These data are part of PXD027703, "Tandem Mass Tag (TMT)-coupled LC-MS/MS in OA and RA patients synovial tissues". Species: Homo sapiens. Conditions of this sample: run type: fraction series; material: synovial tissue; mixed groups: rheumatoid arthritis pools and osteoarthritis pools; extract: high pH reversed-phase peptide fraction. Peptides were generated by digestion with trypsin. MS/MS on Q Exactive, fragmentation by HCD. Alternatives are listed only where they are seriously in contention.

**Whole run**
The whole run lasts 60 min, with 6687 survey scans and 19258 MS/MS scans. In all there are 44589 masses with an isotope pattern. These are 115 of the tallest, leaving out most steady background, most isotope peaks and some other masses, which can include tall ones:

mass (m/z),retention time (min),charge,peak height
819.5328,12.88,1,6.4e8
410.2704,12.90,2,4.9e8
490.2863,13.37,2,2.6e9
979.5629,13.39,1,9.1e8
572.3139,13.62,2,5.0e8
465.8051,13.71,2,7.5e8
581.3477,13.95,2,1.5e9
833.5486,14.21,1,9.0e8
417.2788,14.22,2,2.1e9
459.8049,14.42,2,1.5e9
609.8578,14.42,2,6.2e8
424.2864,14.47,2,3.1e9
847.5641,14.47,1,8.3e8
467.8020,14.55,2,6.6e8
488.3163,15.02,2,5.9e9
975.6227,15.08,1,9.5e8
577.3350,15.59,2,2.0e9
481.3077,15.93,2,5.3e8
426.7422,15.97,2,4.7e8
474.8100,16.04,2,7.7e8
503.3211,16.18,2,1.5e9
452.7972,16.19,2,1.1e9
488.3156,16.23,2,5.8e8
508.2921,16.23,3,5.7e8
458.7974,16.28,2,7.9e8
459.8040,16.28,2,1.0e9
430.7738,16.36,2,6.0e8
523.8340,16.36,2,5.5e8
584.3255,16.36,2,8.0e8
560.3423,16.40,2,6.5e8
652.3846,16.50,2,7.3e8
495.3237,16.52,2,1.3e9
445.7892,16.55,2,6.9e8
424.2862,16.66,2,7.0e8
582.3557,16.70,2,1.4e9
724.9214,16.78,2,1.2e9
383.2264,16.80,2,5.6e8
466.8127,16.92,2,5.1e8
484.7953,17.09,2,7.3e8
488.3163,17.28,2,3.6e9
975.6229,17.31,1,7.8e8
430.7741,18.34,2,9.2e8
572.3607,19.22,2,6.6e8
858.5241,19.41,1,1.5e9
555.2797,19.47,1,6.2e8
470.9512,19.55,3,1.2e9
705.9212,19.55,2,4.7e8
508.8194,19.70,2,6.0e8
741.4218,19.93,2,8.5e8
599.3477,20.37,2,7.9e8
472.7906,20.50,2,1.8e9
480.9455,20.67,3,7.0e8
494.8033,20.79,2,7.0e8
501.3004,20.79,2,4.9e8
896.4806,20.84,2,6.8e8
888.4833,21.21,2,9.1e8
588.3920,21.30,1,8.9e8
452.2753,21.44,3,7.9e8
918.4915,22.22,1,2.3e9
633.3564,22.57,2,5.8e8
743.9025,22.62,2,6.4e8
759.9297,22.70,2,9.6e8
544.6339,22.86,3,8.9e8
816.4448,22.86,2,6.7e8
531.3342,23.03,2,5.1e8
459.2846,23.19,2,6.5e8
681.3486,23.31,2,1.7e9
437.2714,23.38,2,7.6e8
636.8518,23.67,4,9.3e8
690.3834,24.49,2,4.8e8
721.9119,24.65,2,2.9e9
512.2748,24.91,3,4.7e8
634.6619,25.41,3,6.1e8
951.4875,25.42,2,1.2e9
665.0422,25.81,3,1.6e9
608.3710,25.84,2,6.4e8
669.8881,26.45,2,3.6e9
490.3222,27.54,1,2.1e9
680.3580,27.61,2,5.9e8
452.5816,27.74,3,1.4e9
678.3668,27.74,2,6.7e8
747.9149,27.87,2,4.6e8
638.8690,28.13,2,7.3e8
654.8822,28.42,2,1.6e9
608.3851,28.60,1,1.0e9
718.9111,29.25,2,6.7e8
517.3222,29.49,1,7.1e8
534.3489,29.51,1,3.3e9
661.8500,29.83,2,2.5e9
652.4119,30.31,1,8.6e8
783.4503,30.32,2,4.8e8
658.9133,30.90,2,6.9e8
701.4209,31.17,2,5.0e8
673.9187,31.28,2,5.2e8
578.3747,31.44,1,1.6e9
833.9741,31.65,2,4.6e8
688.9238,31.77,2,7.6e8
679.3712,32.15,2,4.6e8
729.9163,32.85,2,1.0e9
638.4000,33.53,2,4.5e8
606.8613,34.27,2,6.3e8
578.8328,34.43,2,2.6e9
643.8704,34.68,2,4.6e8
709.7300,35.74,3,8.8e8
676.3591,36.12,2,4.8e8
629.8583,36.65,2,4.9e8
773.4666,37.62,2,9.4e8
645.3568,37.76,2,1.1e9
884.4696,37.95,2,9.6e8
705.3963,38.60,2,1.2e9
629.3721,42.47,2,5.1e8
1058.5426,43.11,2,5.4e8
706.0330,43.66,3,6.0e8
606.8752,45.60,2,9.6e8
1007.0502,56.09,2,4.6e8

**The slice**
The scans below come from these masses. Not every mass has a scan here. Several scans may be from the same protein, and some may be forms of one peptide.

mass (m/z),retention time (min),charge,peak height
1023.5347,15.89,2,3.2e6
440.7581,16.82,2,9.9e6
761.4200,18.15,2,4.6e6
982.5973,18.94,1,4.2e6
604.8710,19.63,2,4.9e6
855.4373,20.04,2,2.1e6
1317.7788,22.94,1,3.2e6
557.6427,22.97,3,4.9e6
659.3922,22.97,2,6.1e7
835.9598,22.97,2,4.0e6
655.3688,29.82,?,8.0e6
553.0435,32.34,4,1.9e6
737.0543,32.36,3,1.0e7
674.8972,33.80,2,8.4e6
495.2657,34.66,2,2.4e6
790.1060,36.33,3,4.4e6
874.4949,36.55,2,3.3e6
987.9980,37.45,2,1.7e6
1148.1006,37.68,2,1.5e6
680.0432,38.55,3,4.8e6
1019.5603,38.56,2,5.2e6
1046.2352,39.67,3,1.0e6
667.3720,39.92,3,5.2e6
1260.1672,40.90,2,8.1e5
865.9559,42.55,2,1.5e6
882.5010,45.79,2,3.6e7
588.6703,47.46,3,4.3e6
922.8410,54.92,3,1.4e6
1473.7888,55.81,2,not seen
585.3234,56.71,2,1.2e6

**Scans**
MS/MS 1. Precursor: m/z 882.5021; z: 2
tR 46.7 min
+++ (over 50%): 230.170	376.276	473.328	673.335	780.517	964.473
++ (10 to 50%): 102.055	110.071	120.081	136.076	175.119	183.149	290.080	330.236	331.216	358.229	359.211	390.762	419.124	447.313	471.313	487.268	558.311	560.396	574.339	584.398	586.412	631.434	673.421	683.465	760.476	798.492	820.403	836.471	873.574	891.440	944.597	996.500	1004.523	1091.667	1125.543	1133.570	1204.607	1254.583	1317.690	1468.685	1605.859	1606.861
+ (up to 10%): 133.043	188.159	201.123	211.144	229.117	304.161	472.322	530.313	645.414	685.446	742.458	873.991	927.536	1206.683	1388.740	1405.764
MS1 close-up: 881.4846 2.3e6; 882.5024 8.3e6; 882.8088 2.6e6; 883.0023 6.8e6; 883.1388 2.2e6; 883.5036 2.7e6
Ions assigned: immonium E = 102.055, immonium F = 120.081, whole tag = 230.170, a1 = 331.216, b1 = 359.211, y1 = 376.276, y2 = 447.313, b2 = 487.268, a3 = 530.313, b3 = 558.311, y3 = 560.396, y4 = 631.434, b4 = 673.335, y5-18 = 742.458, y5 = 760.476, b5 = 820.403, parent-17^2 = 873.991, b6 = 891.440, y7 = 944.597, b7 = 1004.523, y8 = 1091.667, b8 = 1133.570, b9 = 1204.607, y9 = 1206.683, b10 = 1317.690, b11 = 1388.740
ID: (tmt)-EQADFAIEALAK(tmt)
Match confidence: 0.55
Other contenders: (tmt)-EQADFALEALAK(tmt) (0.45)
Protein: Myosin-9 (MYH9, P35579) (or a close relative)

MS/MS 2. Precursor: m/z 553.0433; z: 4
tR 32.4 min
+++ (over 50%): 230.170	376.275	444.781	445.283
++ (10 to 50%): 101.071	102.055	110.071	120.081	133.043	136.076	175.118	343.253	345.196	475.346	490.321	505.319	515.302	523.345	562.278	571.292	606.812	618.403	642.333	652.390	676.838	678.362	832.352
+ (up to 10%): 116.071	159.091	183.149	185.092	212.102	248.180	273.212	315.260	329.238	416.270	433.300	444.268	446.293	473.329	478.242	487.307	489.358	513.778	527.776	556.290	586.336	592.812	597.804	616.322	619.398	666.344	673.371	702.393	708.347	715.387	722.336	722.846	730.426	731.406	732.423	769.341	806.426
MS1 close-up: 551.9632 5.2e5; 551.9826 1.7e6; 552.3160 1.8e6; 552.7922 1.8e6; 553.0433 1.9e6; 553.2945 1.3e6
Ions assigned: immonium Q = 101.071, immonium E = 102.055, immonium F = 120.081, immonium C(cam) = 133.043, whole tag = 230.170, b1 = 345.196, y1 = 376.275, b6^2 = 478.242, y2 = 523.345, b7^2 = 527.776, b8^2 = 571.292, b9-18^2 = 597.804, b9^2 = 606.812, b3 = 616.322, b10^2 = 642.333, y3 = 652.390, b11^2 = 722.336
ID: (tmt)-DRDQPNVSAAC(cam)LEFK(tmt) via the M+1 peak
Match confidence: 0.99
Protein: Cartilage intermediate layer protein 1 (CILP, O75339)

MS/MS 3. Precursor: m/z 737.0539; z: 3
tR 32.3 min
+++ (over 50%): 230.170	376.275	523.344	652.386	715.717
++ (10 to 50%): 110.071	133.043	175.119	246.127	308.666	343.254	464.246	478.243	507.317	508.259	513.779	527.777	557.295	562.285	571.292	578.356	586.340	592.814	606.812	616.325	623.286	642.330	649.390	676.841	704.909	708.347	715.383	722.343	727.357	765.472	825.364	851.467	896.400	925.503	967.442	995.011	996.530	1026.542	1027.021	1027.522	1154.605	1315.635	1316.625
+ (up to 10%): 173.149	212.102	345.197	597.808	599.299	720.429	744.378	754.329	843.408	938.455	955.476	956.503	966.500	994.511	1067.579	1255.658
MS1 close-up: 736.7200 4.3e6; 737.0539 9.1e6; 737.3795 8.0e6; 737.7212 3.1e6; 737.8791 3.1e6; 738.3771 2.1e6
Ions assigned: immonium C(cam) = 133.043, internal PN = 212.102, whole tag = 230.170, b3^2 = 308.666, b1 = 345.197, y1 = 376.275, b6^2 = 478.243, y2 = 523.344, b7^2 = 527.777, b8-18^2 = 562.285, b8^2 = 571.292, b9-18^2 = 597.808, b3-17 = 599.299, b9^2 = 606.812, b3 = 616.325, b10^2 = 642.330, y3 = 652.386, b11^2 = 722.343, b4-17 = 727.357, b4 = 744.378, y4 = 765.472, b13^2 = 843.408, y5 = 925.503, b6-17 = 938.455, b6 = 955.476, y6 = 996.530, y7 = 1067.579, y8 = 1154.605
ID: (tmt)-DRDQPNVSAAC(cam)LEFK(tmt) via the M+1 peak
Match confidence: 0.99
Protein: Cartilage intermediate layer protein 1 (CILP, O75339)

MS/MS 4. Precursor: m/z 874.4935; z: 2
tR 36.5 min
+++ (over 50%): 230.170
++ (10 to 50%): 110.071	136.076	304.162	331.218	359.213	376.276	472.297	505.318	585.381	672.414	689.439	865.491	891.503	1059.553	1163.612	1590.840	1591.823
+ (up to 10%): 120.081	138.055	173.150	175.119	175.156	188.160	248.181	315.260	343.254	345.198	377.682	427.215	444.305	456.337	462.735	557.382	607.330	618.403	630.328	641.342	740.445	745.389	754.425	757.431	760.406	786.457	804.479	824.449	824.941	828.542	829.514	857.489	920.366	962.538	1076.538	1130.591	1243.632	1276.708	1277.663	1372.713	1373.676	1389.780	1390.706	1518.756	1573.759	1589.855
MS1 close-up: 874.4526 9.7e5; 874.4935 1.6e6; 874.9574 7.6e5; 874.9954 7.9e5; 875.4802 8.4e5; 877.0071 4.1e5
Ions assigned: whole tag = 230.170, a1 = 331.218, b1 = 359.213, y1 = 376.276, a2 = 444.305, b2 = 472.297, y2 = 505.318, a3 = 557.382, b3 = 585.381, y3 = 618.403, b4 = 672.414, y4 = 689.439, b5 = 786.457, b6 = 857.489, parent-18^2 = 865.491, y6 = 891.503, y7 = 962.538, b8 = 1059.553, b9 = 1130.591, y9 = 1163.612, b11 = 1372.713, y11 = 1389.780
ID: (tmt)-ELISNASDALEK(tmt)
Match confidence: 0.99
Protein: Heat shock protein 75 kDa, mitochondrial (TRAP1, Q12931)

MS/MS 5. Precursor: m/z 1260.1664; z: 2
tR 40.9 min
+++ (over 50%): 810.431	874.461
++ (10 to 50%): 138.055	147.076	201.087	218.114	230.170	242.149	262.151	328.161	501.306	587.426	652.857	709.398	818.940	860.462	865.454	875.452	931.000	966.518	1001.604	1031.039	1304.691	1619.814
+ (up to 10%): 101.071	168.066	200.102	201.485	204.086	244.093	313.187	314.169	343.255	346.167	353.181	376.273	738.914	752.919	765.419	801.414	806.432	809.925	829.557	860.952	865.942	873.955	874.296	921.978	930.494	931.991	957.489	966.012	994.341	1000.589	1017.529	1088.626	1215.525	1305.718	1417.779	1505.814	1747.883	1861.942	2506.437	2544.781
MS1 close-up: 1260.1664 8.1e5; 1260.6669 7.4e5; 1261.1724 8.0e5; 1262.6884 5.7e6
Ions assigned: immonium Q = 101.071, y1 = 147.076, y2-18 = 200.102, y2-17 = 201.087, y2 = 218.114, whole tag = 230.170, internal QI = 242.149, internal DQ = 244.093, internal QIA = 313.187, internal IAE = 314.169, y3-18 = 328.161, y3 = 346.167, b1 = 587.426, b9^2 = 709.398, b10^2 = 752.919, b11-18^2 = 801.414, b11^2 = 810.431, b3 = 829.557, b12-18^2 = 865.454, b12-17^2 = 865.942, b12^2 = 874.461, b13-18^2 = 921.978, b13^2 = 931.000, b14^2 = 966.518, b5 = 1001.604, b15^2 = 1031.039, b6 = 1088.626, b8 = 1304.691, b9 = 1417.779, b12 = 1747.883
ID: (tmt)-K(tmt)LEGDSTDLSDQIAELQAQ
Match confidence: 0.99
Protein: Myosin-9 (MYH9, P35579)

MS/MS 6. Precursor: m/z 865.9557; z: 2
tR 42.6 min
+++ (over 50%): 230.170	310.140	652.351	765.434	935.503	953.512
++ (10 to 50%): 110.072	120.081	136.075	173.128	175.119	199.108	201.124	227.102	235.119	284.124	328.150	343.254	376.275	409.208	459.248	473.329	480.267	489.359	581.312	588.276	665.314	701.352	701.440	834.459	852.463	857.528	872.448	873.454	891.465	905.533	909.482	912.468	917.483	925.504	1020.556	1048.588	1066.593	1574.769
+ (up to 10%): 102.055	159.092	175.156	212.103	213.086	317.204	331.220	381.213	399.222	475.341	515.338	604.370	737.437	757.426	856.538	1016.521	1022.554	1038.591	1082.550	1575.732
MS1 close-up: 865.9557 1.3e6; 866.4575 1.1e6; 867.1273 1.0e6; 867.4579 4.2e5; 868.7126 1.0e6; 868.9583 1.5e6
Ions assigned: immonium E = 102.055, immonium Y = 136.075, whole tag = 230.170, internal PET-18 = 310.140, b1 = 317.204, internal PET = 328.150, internal STIP = 399.222, b2 = 480.267, b3 = 581.312, b4 = 652.351, y6 = 665.314, a5 = 737.437, b5 = 765.434, b6-18 = 834.459, b6 = 852.463, b7-18 = 935.503, b7 = 953.512, b8-18 = 1048.588, b8 = 1066.593
ID: (tmt)-SYTAISTIPETVGY
Match confidence: 0.99
Protein: Nidogen-1 (NID1, P14543)

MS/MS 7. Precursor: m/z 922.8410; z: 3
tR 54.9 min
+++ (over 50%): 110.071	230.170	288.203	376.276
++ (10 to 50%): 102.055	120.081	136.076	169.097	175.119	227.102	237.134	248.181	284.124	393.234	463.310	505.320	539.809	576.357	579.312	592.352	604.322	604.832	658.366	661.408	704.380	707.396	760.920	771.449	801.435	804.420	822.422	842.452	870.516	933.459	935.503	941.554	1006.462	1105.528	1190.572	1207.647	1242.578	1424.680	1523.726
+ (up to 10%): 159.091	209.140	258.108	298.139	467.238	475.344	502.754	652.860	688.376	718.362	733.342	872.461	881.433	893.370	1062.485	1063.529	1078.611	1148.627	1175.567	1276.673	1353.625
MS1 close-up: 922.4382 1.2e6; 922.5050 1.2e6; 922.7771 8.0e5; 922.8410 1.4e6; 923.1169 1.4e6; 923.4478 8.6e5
Ions assigned: immonium E = 102.055, immonium H = 110.071, whole tag = 230.170, internal EPA = 298.139, y1 = 376.276, y2 = 505.320, b8^2 = 539.809, y3 = 576.357, b9^2 = 604.322, b10^2 = 652.860, b4 = 658.366, b11^2 = 688.376, y4 = 707.396, b5 = 771.449, y5-18 = 804.420, y5 = 822.422, b6 = 870.516, y6 = 935.503, b7 = 941.554, b8 = 1078.611, y8 = 1148.627, b9 = 1207.647, y9 = 1276.673
ID: (tmt)-LEGELVAHEPAIQNVLDMAEK(tmt) via the M+2 peak
Match confidence: 0.99
Protein: Spectrin alpha chain, erythrocytic 1 (SPTA1, P02549)

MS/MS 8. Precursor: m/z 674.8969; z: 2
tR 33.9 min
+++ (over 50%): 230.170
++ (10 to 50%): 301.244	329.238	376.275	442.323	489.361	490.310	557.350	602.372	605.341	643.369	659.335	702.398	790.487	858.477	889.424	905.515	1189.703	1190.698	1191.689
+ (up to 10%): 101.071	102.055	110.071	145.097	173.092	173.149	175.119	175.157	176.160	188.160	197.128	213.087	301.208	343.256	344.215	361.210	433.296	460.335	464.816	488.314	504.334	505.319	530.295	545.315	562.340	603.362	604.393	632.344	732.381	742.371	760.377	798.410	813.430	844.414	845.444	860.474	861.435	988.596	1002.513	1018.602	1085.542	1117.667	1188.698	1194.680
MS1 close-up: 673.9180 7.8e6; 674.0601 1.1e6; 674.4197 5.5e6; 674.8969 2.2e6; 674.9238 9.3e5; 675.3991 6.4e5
Ions assigned: immonium Q = 101.071, immonium E = 102.055, whole tag = 230.170, b1 = 361.210, y1 = 376.275, y2 = 504.334, b4 = 732.381, y5-17 = 858.477
ID: (tmt)-MLEEIQK(tmt)
Match confidence: 0.85
Other contenders: something else (0.15)
Protein: Guanylate-binding protein 2 (GBP2, P32456) (or a close relative)

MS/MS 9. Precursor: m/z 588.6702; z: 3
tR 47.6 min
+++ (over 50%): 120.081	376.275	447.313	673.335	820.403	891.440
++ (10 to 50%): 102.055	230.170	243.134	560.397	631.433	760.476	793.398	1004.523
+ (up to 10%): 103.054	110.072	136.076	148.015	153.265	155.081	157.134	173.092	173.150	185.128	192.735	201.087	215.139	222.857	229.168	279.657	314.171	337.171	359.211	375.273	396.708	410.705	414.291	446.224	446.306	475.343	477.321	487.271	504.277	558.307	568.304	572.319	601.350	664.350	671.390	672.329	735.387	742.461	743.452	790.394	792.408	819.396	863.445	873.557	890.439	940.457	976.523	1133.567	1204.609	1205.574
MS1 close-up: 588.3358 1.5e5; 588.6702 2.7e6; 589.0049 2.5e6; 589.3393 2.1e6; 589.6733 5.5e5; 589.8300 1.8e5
Ions assigned: immonium E = 102.055, immonium F = 120.081, internal AI-28 = 157.134, internal EA-28 = 173.092, internal AI = 185.128, internal EA = 201.087, internal IE-28 = 215.139, whole tag = 230.170, internal IE = 243.134, internal AIE = 314.171, b1 = 359.211, y1 = 376.275, y2 = 447.313, b2 = 487.271, b3 = 558.307, y3 = 560.397, y4 = 631.433, b4 = 673.335, y5-18 = 742.461, y5-17 = 743.452, y5 = 760.476, a5 = 792.408, b5 = 820.403, a6 = 863.445, y6 = 873.557, b6 = 891.440, a7 = 976.523, b7 = 1004.523, b8 = 1133.567, b9 = 1204.609
ID: (tmt)-EQADFAIEALAK(tmt)
Match confidence: 0.55
Other contenders: (tmt)-EQADFALEALAK(tmt) (0.45)
Protein: Myosin-9 (MYH9, P35579) (or a close relative)

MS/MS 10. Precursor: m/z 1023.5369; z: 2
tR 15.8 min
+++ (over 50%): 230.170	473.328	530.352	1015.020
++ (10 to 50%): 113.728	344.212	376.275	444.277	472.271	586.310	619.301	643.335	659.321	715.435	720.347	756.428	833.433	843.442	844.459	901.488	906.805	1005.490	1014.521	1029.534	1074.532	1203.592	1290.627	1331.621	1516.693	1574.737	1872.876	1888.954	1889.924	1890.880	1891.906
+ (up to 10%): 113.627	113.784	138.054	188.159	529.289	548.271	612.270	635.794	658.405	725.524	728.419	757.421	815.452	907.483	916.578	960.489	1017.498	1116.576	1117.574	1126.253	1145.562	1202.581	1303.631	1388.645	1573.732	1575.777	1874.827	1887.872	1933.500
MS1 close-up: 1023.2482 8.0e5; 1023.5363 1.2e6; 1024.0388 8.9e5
Ions assigned: whole tag = 230.170, b1 = 344.212, y1 = 376.275, a2 = 444.277, b2 = 472.271, y2 = 473.328, b3 = 529.289, y3 = 530.352, b4 = 586.310, b5 = 643.335, y4 = 658.405, y5 = 715.435, a6 = 728.419, b6 = 756.428, a7 = 815.452, b7 = 843.442, y6 = 844.459, y7 = 901.488, parent-18^2 = 1014.521, parent-17^2 = 1015.020, b9 = 1017.498, y9 = 1029.534, b10 = 1074.532, y10 = 1116.576, a11 = 1117.574, b11 = 1145.562, b12 = 1202.581, y11 = 1203.592, y12 = 1290.627, a13 = 1303.631, b13 = 1331.621, b14 = 1388.645, b15 = 1516.693, b16 = 1573.732
ID: (tmt)-NQGGGLSSSGAGEGQGPK(tmt)
Match confidence: 0.99
Protein: Bifunctional glutamate/proline--tRNA ligase (EPRS1, P07814)

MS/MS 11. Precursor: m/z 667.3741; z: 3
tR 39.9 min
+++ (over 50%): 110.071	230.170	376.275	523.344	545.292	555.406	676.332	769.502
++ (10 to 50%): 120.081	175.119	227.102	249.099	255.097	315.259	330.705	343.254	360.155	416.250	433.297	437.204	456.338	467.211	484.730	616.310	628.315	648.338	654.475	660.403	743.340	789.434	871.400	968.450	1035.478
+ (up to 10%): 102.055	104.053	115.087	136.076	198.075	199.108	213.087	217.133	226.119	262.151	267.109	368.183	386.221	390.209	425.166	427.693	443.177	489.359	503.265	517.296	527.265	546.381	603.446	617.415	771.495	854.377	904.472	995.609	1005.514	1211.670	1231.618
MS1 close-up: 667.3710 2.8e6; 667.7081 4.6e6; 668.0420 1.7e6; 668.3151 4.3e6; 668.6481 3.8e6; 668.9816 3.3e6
Ions assigned: immonium E = 102.055, immonium H = 110.071, immonium F = 120.081, internal PE-28 = 199.108, internal DP = 213.087, internal PE = 227.102, whole tag = 230.170, internal EH-18 = 249.099, internal EH = 267.109, a1 = 315.259, y3^2 = 330.705, b1 = 343.254, y1 = 376.275, y4-18^2 = 386.221, internal DPET = 443.177, b2 = 456.338, y6^2 = 503.265, y2 = 523.344, b3 = 555.406, y8^2 = 616.310, b4 = 654.475, y3 = 660.403, b5 = 769.502, y5 = 904.472, y6 = 1005.514, b9 = 1211.670, y8 = 1231.618
ID: (tmt)-LLVVDPETDEHFK(tmt)
Match confidence: 0.99
Protein: Na(+)/H(+) exchange regulatory cofactor NHE-RF2 (NHERF2, Q15599)

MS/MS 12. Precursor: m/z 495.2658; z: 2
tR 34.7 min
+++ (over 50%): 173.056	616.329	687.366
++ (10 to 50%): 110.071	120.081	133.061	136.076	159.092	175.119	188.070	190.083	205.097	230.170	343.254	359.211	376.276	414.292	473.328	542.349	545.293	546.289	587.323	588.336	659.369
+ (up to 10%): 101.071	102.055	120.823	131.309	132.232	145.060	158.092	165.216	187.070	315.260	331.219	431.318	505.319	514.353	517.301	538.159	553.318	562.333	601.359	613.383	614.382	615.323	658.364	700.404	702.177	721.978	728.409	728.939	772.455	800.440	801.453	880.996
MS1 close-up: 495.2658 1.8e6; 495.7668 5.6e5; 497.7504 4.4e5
Ions assigned: immonium E = 102.055, y1 = 133.061, immonium W = 159.092, y2-17 = 173.056, y2 = 190.083, whole tag = 230.170, a1 = 331.219, b1 = 359.211, a2 = 517.301, b2 = 545.293, a3 = 588.336, b3 = 616.329, a4 = 659.369, b4 = 687.366
ID: (tmt)-EWAALGN
Match confidence: 0.95
Protein: Golgi resident protein GCP60 (ACBD3, Q9H3P7)

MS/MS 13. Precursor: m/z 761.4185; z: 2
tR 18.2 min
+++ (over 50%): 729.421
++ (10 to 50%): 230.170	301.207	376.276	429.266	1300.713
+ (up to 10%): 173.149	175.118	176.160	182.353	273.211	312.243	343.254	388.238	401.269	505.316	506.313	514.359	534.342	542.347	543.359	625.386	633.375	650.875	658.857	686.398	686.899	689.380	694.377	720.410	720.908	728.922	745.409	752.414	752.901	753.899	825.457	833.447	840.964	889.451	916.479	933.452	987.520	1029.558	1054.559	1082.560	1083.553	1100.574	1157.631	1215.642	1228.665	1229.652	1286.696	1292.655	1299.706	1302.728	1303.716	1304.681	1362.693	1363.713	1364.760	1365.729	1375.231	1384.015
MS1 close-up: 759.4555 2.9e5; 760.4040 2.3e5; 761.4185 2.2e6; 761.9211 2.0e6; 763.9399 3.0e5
Ions assigned: whole tag = 230.170, a1 = 273.211, b1 = 301.207, y1 = 376.276, a2 = 401.269, b2 = 429.266, y2 = 505.316, a3 = 514.359, b3 = 542.347, b4-64 = 625.386, y3 = 633.375, b4 = 689.380, parent-64^2 = 729.421, parent-18^2 = 752.414, parent-17^2 = 752.901, y5 = 833.447, b6 = 889.451, b8-64 = 1082.560, y8-64 = 1157.631
ID: (tmt)-AQLM(ox)AEQEK(tmt)
Match confidence: 0.99
Protein: Guanylate-binding protein 2 (GBP2, P32456)

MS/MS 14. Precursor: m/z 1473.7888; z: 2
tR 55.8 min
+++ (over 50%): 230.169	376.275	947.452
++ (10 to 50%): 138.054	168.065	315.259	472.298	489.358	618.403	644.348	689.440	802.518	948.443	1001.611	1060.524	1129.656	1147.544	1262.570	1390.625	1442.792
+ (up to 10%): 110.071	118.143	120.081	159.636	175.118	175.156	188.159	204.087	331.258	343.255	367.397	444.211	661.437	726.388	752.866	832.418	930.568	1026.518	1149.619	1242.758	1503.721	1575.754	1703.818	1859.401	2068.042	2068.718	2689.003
Ions assigned: whole tag = 230.169, a1 = 315.259, b1 = 343.255, y1 = 376.275, internal LSDQ = 444.211, b2 = 472.298, y2 = 489.358, y3 = 618.403, b4 = 644.348, y4 = 689.440, y5 = 802.518, b6 = 832.418, y6 = 930.568, b7 = 947.452, y7 = 1001.611, b8 = 1060.524, y8 = 1129.656, y9 = 1242.758, b10 = 1262.570, b12 = 1503.721, b14 = 1703.818
ID: (tmt)-LEGDSTDLSDQIAELQAQIAELK(tmt) via the M+1 peak
Match confidence: 0.99
Protein: Myosin-9 (MYH9, P35579)

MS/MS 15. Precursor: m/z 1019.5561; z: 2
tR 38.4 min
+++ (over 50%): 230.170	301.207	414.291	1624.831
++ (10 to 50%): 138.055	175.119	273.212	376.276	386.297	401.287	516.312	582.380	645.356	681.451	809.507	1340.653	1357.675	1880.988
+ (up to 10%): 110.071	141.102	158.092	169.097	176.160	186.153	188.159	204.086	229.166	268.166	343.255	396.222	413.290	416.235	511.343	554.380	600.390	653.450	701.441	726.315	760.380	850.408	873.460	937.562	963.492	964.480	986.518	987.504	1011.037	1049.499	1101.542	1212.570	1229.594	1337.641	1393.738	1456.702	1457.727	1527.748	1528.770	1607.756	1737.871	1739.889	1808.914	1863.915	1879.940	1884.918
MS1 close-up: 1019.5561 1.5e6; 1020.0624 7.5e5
Ions assigned: internal PA-28 = 141.102, y1-17 = 158.092, internal PA = 169.097, y1 = 175.119, whole tag = 230.170, internal PAV = 268.166, a1 = 273.212, b1 = 301.207, a2 = 386.297, internal PAVQ = 396.222, y3 = 401.287, b2 = 414.291, b3 = 511.343, y4 = 516.312, b4 = 582.380, y5 = 645.356, a5 = 653.450, b5 = 681.451, y6 = 760.380, b6 = 809.507, y7 = 873.460, b7 = 937.562, y8 = 987.504, parent-17^2 = 1011.037, y9 = 1101.542, y10-17 = 1212.570, y10 = 1229.594, y11-17 = 1340.653, y11 = 1357.675, b11 = 1393.738, y13 = 1527.748, y14 = 1624.831
ID: (tmt)-ALPAVQQNNLDEDLIR
Match confidence: 0.99
Protein: Ubiquitin-like modifier-activating enzyme 1 (UBA1, P22314)

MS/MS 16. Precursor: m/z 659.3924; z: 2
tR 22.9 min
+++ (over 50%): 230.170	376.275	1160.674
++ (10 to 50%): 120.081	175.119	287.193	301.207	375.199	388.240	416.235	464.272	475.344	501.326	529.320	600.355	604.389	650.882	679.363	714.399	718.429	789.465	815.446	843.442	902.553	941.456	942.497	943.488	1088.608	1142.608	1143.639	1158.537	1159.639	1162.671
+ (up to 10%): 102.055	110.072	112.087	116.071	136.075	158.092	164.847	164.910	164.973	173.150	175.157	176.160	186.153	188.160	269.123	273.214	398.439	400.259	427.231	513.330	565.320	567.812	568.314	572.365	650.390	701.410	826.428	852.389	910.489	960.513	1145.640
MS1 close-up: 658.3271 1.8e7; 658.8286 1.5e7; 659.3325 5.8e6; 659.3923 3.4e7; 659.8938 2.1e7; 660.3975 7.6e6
Ions assigned: immonium E = 102.055, whole tag = 230.170, b1 = 287.193, y1 = 376.275, a2 = 388.240, b2 = 416.235, y2 = 475.344, a3 = 501.326, b3 = 529.320, a4 = 572.365, b4 = 600.355, y3 = 604.389, parent-18^2 = 650.390, parent-17^2 = 650.882, y4-17 = 701.410, b5 = 714.399, y4 = 718.429, y5 = 789.465, a6 = 815.446, b6 = 843.442, y6 = 902.553
ID: (tmt)-GELANEVK(tmt)
Match confidence: 0.99
Protein: Myosin-9 (MYH9, P35579)

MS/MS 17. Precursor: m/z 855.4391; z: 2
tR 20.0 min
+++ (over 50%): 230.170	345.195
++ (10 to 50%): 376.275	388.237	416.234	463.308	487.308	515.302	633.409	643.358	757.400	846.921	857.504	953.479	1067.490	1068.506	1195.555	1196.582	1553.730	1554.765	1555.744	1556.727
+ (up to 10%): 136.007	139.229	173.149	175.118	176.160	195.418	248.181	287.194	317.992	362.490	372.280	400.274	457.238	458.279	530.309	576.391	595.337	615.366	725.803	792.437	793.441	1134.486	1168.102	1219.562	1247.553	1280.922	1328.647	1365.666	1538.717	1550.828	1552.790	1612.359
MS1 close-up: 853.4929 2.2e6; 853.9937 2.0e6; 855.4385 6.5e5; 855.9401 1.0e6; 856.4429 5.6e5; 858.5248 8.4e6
Ions assigned: whole tag = 230.170, b1 = 345.195, y1 = 376.275, a2 = 388.237, b2 = 416.234, y2 = 463.308, a3 = 487.308, b3 = 515.302, y3 = 576.391, a4 = 615.366, y4 = 633.409, b4 = 643.358, b5 = 757.400, y5 = 793.441, parent-17^2 = 846.921, y6 = 953.479, b8 = 1134.486, y8 = 1195.555, b9 = 1247.553, y10 = 1365.666
ID: (tmt)-DAVQNC(cam)C(cam)GISK(tmt)
Match confidence: 0.99
Protein: Cartilage intermediate layer protein 1 (CILP, O75339)

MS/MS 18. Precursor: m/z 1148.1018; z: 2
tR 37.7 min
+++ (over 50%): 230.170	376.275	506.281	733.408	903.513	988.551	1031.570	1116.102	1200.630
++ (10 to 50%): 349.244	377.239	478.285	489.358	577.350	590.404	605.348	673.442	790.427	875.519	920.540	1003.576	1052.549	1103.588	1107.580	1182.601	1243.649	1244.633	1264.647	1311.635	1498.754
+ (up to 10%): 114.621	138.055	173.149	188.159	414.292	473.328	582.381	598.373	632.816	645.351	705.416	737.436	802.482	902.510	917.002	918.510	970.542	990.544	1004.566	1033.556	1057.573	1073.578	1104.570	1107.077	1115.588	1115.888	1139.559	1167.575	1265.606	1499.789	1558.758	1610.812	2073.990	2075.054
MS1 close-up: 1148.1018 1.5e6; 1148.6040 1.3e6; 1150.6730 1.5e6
Ions assigned: whole tag = 230.170, a1 = 349.244, y1 = 376.275, b1 = 377.239, a2 = 478.285, y2 = 489.358, b2 = 506.281, a3 = 577.350, y3 = 590.404, b3 = 605.348, y9^2 = 632.816, y4-64 = 673.442, a4 = 705.416, b4 = 733.408, y4 = 737.436, b5 = 790.427, y5-64 = 802.482, a6 = 875.519, b6 = 903.513, y7-64 = 988.551, a7 = 1003.576, b7 = 1031.570, y7 = 1052.549, parent-64^2 = 1116.102, y8 = 1167.575, y9-64 = 1200.630, b9 = 1243.649, b12 = 1558.758
ID: (tmt)-FEVQGLQPN(deam)GEEM(ox)TLK(tmt)
Match confidence: 0.99
Protein: Ubiquitin-like modifier-activating enzyme 1 (UBA1, P22314)

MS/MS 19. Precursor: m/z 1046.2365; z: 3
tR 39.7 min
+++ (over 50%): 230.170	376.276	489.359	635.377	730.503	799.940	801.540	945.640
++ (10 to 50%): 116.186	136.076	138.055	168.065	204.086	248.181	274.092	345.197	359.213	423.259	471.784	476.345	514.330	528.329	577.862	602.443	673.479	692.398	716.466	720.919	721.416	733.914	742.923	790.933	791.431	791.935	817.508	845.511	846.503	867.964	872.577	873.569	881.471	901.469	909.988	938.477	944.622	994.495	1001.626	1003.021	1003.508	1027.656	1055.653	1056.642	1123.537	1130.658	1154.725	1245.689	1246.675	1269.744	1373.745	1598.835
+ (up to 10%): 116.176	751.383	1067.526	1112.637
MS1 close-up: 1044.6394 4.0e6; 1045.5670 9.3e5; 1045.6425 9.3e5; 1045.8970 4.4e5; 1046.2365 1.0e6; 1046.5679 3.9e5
Ions assigned: immonium Y = 136.076, whole tag = 230.170, b1 = 359.213, y1 = 376.276, b3^2 = 423.259, b4^2 = 471.784, y2 = 489.359, b5^2 = 528.329, b6^2 = 577.862, y3 = 602.443, b7^2 = 635.377, y4 = 673.479, b8^2 = 692.398, b2 = 716.466, y5 = 730.503, b9-18^2 = 733.914, b9^2 = 742.923, b10-18^2 = 790.933, b10-17^2 = 791.431, b10-17^2+i = 791.935, b10^2 = 799.940, y6 = 801.540, a3 = 817.508, b3 = 845.511, y7 = 872.577, b11^2 = 881.471, b12-17^2 = 901.469, b12^2 = 909.988, b14-17^2 = 994.495, y8 = 1001.626, b14^2 = 1003.021, a5 = 1027.656, b5 = 1055.653, b15^2 = 1067.526, y9-18 = 1112.637, b16-17^2 = 1123.537, y9 = 1130.658, b6 = 1154.725, y10 = 1245.689, b7 = 1269.744, y12 = 1373.745
ID: (tmt)-EK(tmt)EPIVDNTNYGADEEAAGALLK(tmt) via the M+2 peak
Match confidence: 0.99
Protein: Spectrin alpha chain, erythrocytic 1 (SPTA1, P02549)

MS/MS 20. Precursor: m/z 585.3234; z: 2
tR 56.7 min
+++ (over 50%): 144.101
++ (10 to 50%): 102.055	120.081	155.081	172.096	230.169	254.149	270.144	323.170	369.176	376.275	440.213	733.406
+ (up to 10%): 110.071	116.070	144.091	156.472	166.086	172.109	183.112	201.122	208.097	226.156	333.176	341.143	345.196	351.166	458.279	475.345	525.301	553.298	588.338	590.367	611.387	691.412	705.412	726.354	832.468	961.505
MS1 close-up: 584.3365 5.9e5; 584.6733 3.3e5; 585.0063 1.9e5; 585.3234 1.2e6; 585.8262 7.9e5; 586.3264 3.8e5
Ions assigned: no ion series assigned
ID: unassigned

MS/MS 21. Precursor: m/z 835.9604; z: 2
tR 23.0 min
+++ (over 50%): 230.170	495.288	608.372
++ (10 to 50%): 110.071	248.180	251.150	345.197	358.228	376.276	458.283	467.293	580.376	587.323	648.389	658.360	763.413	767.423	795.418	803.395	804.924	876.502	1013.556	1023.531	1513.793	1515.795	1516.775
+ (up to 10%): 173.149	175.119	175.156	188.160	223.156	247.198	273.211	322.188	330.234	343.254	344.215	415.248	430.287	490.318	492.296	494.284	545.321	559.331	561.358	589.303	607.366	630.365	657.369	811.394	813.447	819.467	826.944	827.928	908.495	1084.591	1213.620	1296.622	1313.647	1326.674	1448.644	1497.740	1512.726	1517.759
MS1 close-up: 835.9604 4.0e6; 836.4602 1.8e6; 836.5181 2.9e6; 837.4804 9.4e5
Ions assigned: immonium H = 110.071, whole tag = 230.170, internal AHI = 322.188, b1 = 345.197, y1 = 376.276, a2 = 430.287, b2 = 458.283, y2 = 490.318, a3 = 559.331, y3 = 561.358, b3 = 587.323, a4 = 630.365, y4 = 648.389, b4 = 658.360, y5 = 763.413, a5 = 767.423, b5 = 795.418, parent-18^2 = 826.944, y6 = 876.502, b6 = 908.495, y7 = 1013.556, b7 = 1023.531, y8 = 1084.591
ID: (tmt)-DLEAHIDSANK(tmt)
Match confidence: 0.99
Protein: Myosin-9 (MYH9, P35579)

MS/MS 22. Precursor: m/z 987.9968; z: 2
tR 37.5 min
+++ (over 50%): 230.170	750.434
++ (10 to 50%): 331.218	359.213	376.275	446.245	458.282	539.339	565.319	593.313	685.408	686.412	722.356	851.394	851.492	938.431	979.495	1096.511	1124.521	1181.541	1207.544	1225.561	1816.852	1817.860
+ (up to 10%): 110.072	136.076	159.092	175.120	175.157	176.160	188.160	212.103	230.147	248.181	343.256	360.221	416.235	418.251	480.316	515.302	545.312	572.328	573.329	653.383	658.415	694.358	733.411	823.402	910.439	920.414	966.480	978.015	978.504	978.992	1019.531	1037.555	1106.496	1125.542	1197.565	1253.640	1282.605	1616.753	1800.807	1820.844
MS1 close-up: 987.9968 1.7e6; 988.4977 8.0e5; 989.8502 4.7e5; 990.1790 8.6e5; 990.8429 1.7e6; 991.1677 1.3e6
Ions assigned: immonium Y = 136.076, immonium W = 159.092, internal PN = 212.103, whole tag = 230.170, a1 = 331.218, b1 = 359.213, y1 = 376.275, a2 = 418.251, b2 = 446.245, y2 = 539.339, a3 = 565.319, b3 = 593.313, y3 = 653.383, a4 = 694.358, b4 = 722.356, y4-17 = 733.411, y4 = 750.434, a5 = 823.402, b5 = 851.394, y5 = 851.492, a6 = 910.439, b6-18 = 920.414, b6 = 938.431, parent-18^2 = 978.992, parent-18^2+i = 979.495, y6 = 1037.555, a7 = 1096.511, b7-18 = 1106.496, b7 = 1124.521, a8 = 1197.565, b8-18 = 1207.544, b8 = 1225.561, y8 = 1253.640
ID: (tmt)-ESFEESWTPNYK(tmt)
Match confidence: 0.99
Protein: Collagen triple helix repeat-containing protein 1 (CTHRC1, Q96CG8)

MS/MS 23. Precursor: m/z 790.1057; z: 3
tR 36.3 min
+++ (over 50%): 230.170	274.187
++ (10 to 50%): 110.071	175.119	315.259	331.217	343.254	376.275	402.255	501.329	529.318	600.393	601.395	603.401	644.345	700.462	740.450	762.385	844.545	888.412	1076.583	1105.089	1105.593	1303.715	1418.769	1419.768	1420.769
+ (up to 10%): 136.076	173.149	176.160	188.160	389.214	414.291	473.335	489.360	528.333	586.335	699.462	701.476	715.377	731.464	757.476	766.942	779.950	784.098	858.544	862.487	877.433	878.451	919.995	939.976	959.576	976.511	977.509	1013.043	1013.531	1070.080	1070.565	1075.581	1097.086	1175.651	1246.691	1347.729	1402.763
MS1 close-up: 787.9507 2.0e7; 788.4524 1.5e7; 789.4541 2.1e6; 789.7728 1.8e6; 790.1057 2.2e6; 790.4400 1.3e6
Ions assigned: immonium Y = 136.076, whole tag = 230.170, a1 = 315.259, b1 = 343.254, y1 = 376.275, b2 = 414.291, y2 = 489.360, a3 = 501.329, b3 = 529.318, y3 = 603.401, b4 = 644.345, y4 = 731.464, y8^2 = 740.450, b9^2 = 762.385, parent-17^3 = 784.098, y5 = 844.545, y10^2 = 862.487, b6 = 888.412, y11^2 = 919.995, b12^2 = 939.976, y6 = 959.576, y12^2 = 977.509
ID: (tmt)-LADDEDYK(tmt)DIQNLK(tmt) via the M+1 peak
Match confidence: 0.99
Protein: Spectrin alpha chain, erythrocytic 1 (SPTA1, P02549)

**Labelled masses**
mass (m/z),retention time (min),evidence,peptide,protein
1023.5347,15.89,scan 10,(tmt)-NQGGGLSSSGAGEGQGPK(tmt),EPRS1
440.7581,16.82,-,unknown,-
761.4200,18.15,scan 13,(tmt)-AQLM(ox)AEQEK(tmt),GBP2
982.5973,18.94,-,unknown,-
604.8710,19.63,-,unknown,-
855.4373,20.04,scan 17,(tmt)-DAVQNC(cam)C(cam)GISK(tmt),CILP
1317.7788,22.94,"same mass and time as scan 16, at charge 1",(tmt)-GELANEVK(tmt),MYH9
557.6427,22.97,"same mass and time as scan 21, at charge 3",(tmt)-DLEAHIDSANK(tmt),MYH9
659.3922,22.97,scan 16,(tmt)-GELANEVK(tmt),MYH9
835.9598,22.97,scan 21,(tmt)-DLEAHIDSANK(tmt),MYH9
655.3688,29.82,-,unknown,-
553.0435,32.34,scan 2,(tmt)-DRDQPNVSAAC(cam)LEFK(tmt) via the M+1 peak,CILP
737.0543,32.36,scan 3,(tmt)-DRDQPNVSAAC(cam)LEFK(tmt) via the M+1 peak,CILP
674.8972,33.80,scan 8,(tmt)-MLEEIQK(tmt),GBP2 (or a close relative)
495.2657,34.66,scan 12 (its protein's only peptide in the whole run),(tmt)-EWAALGN,ACBD3 (rests on one peptide)
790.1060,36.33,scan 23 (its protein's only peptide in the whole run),(tmt)-LADDEDYK(tmt)DIQNLK(tmt) via the M+1 peak,SPTA1 (rests on one peptide)
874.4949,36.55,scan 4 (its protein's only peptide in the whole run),(tmt)-ELISNASDALEK(tmt),TRAP1 (rests on one peptide)
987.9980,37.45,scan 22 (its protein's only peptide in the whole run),(tmt)-ESFEESWTPNYK(tmt),CTHRC1 (rests on one peptide)
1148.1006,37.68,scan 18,(tmt)-FEVQGLQPN(deam)GEEM(ox)TLK(tmt),UBA1
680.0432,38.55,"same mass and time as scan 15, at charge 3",(tmt)-ALPAVQQNNLDEDLIR,UBA1
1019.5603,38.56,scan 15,(tmt)-ALPAVQQNNLDEDLIR,UBA1
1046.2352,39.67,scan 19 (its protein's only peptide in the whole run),(tmt)-EK(tmt)EPIVDNTNYGADEEAAGALLK(tmt) via the M+2 peak,SPTA1 (rests on one peptide)
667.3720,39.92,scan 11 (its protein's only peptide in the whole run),(tmt)-LLVVDPETDEHFK(tmt),NHERF2 (rests on one peptide)
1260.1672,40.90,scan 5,(tmt)-K(tmt)LEGDSTDLSDQIAELQAQ,MYH9
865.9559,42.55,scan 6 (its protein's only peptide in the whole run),(tmt)-SYTAISTIPETVGY,NID1 (rests on one peptide)
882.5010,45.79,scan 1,(tmt)-EQADFAIEALAK(tmt) (I or L uncertain),MYH9 (or a close relative)
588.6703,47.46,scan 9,(tmt)-EQADFAIEALAK(tmt) (I or L uncertain),MYH9 (or a close relative)
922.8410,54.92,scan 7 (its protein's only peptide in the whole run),(tmt)-LEGELVAHEPAIQNVLDMAEK(tmt) via the M+2 peak,SPTA1 (rests on one peptide)
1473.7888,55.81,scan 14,(tmt)-LEGDSTDLSDQIAELQAQIAELK(tmt) via the M+1 peak,MYH9
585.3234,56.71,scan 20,unknown,-

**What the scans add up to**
- Scans 1, 5, 9, 14, 16 and 21: 5 peptides of Myosin-9 (MYH9, P35579). These scans cover residues 408-419, 1052-1075, 1227-1234 and 1621-1631 of its 1960 residues. 1 of the peptides could also come from a close relative.
- Scans 2, 3 and 17: 2 peptides of Cartilage intermediate layer protein 1 (CILP, O75339). These scans cover residues 449-459 and 995-1009 of its 1184 residues.
- Scans 7, 19 and 23: 3 peptides of Spectrin alpha chain, erythrocytic 1 (SPTA1, P02549). These scans cover residues 604-617, 917-939 and 1758-1778 of its 2419 residues.
- Scans 8 and 13: 2 peptides of Guanylate-binding protein 2 (GBP2, P32456). These scans cover residues 503-509 and 538-546 of its 591 residues. 1 of the peptides could also come from a close relative.
- Scans 15 and 18: 2 peptides of Ubiquitin-like modifier-activating enzyme 1 (UBA1, P22314). These scans cover residues 369-384 and 958-973 of its 1058 residues.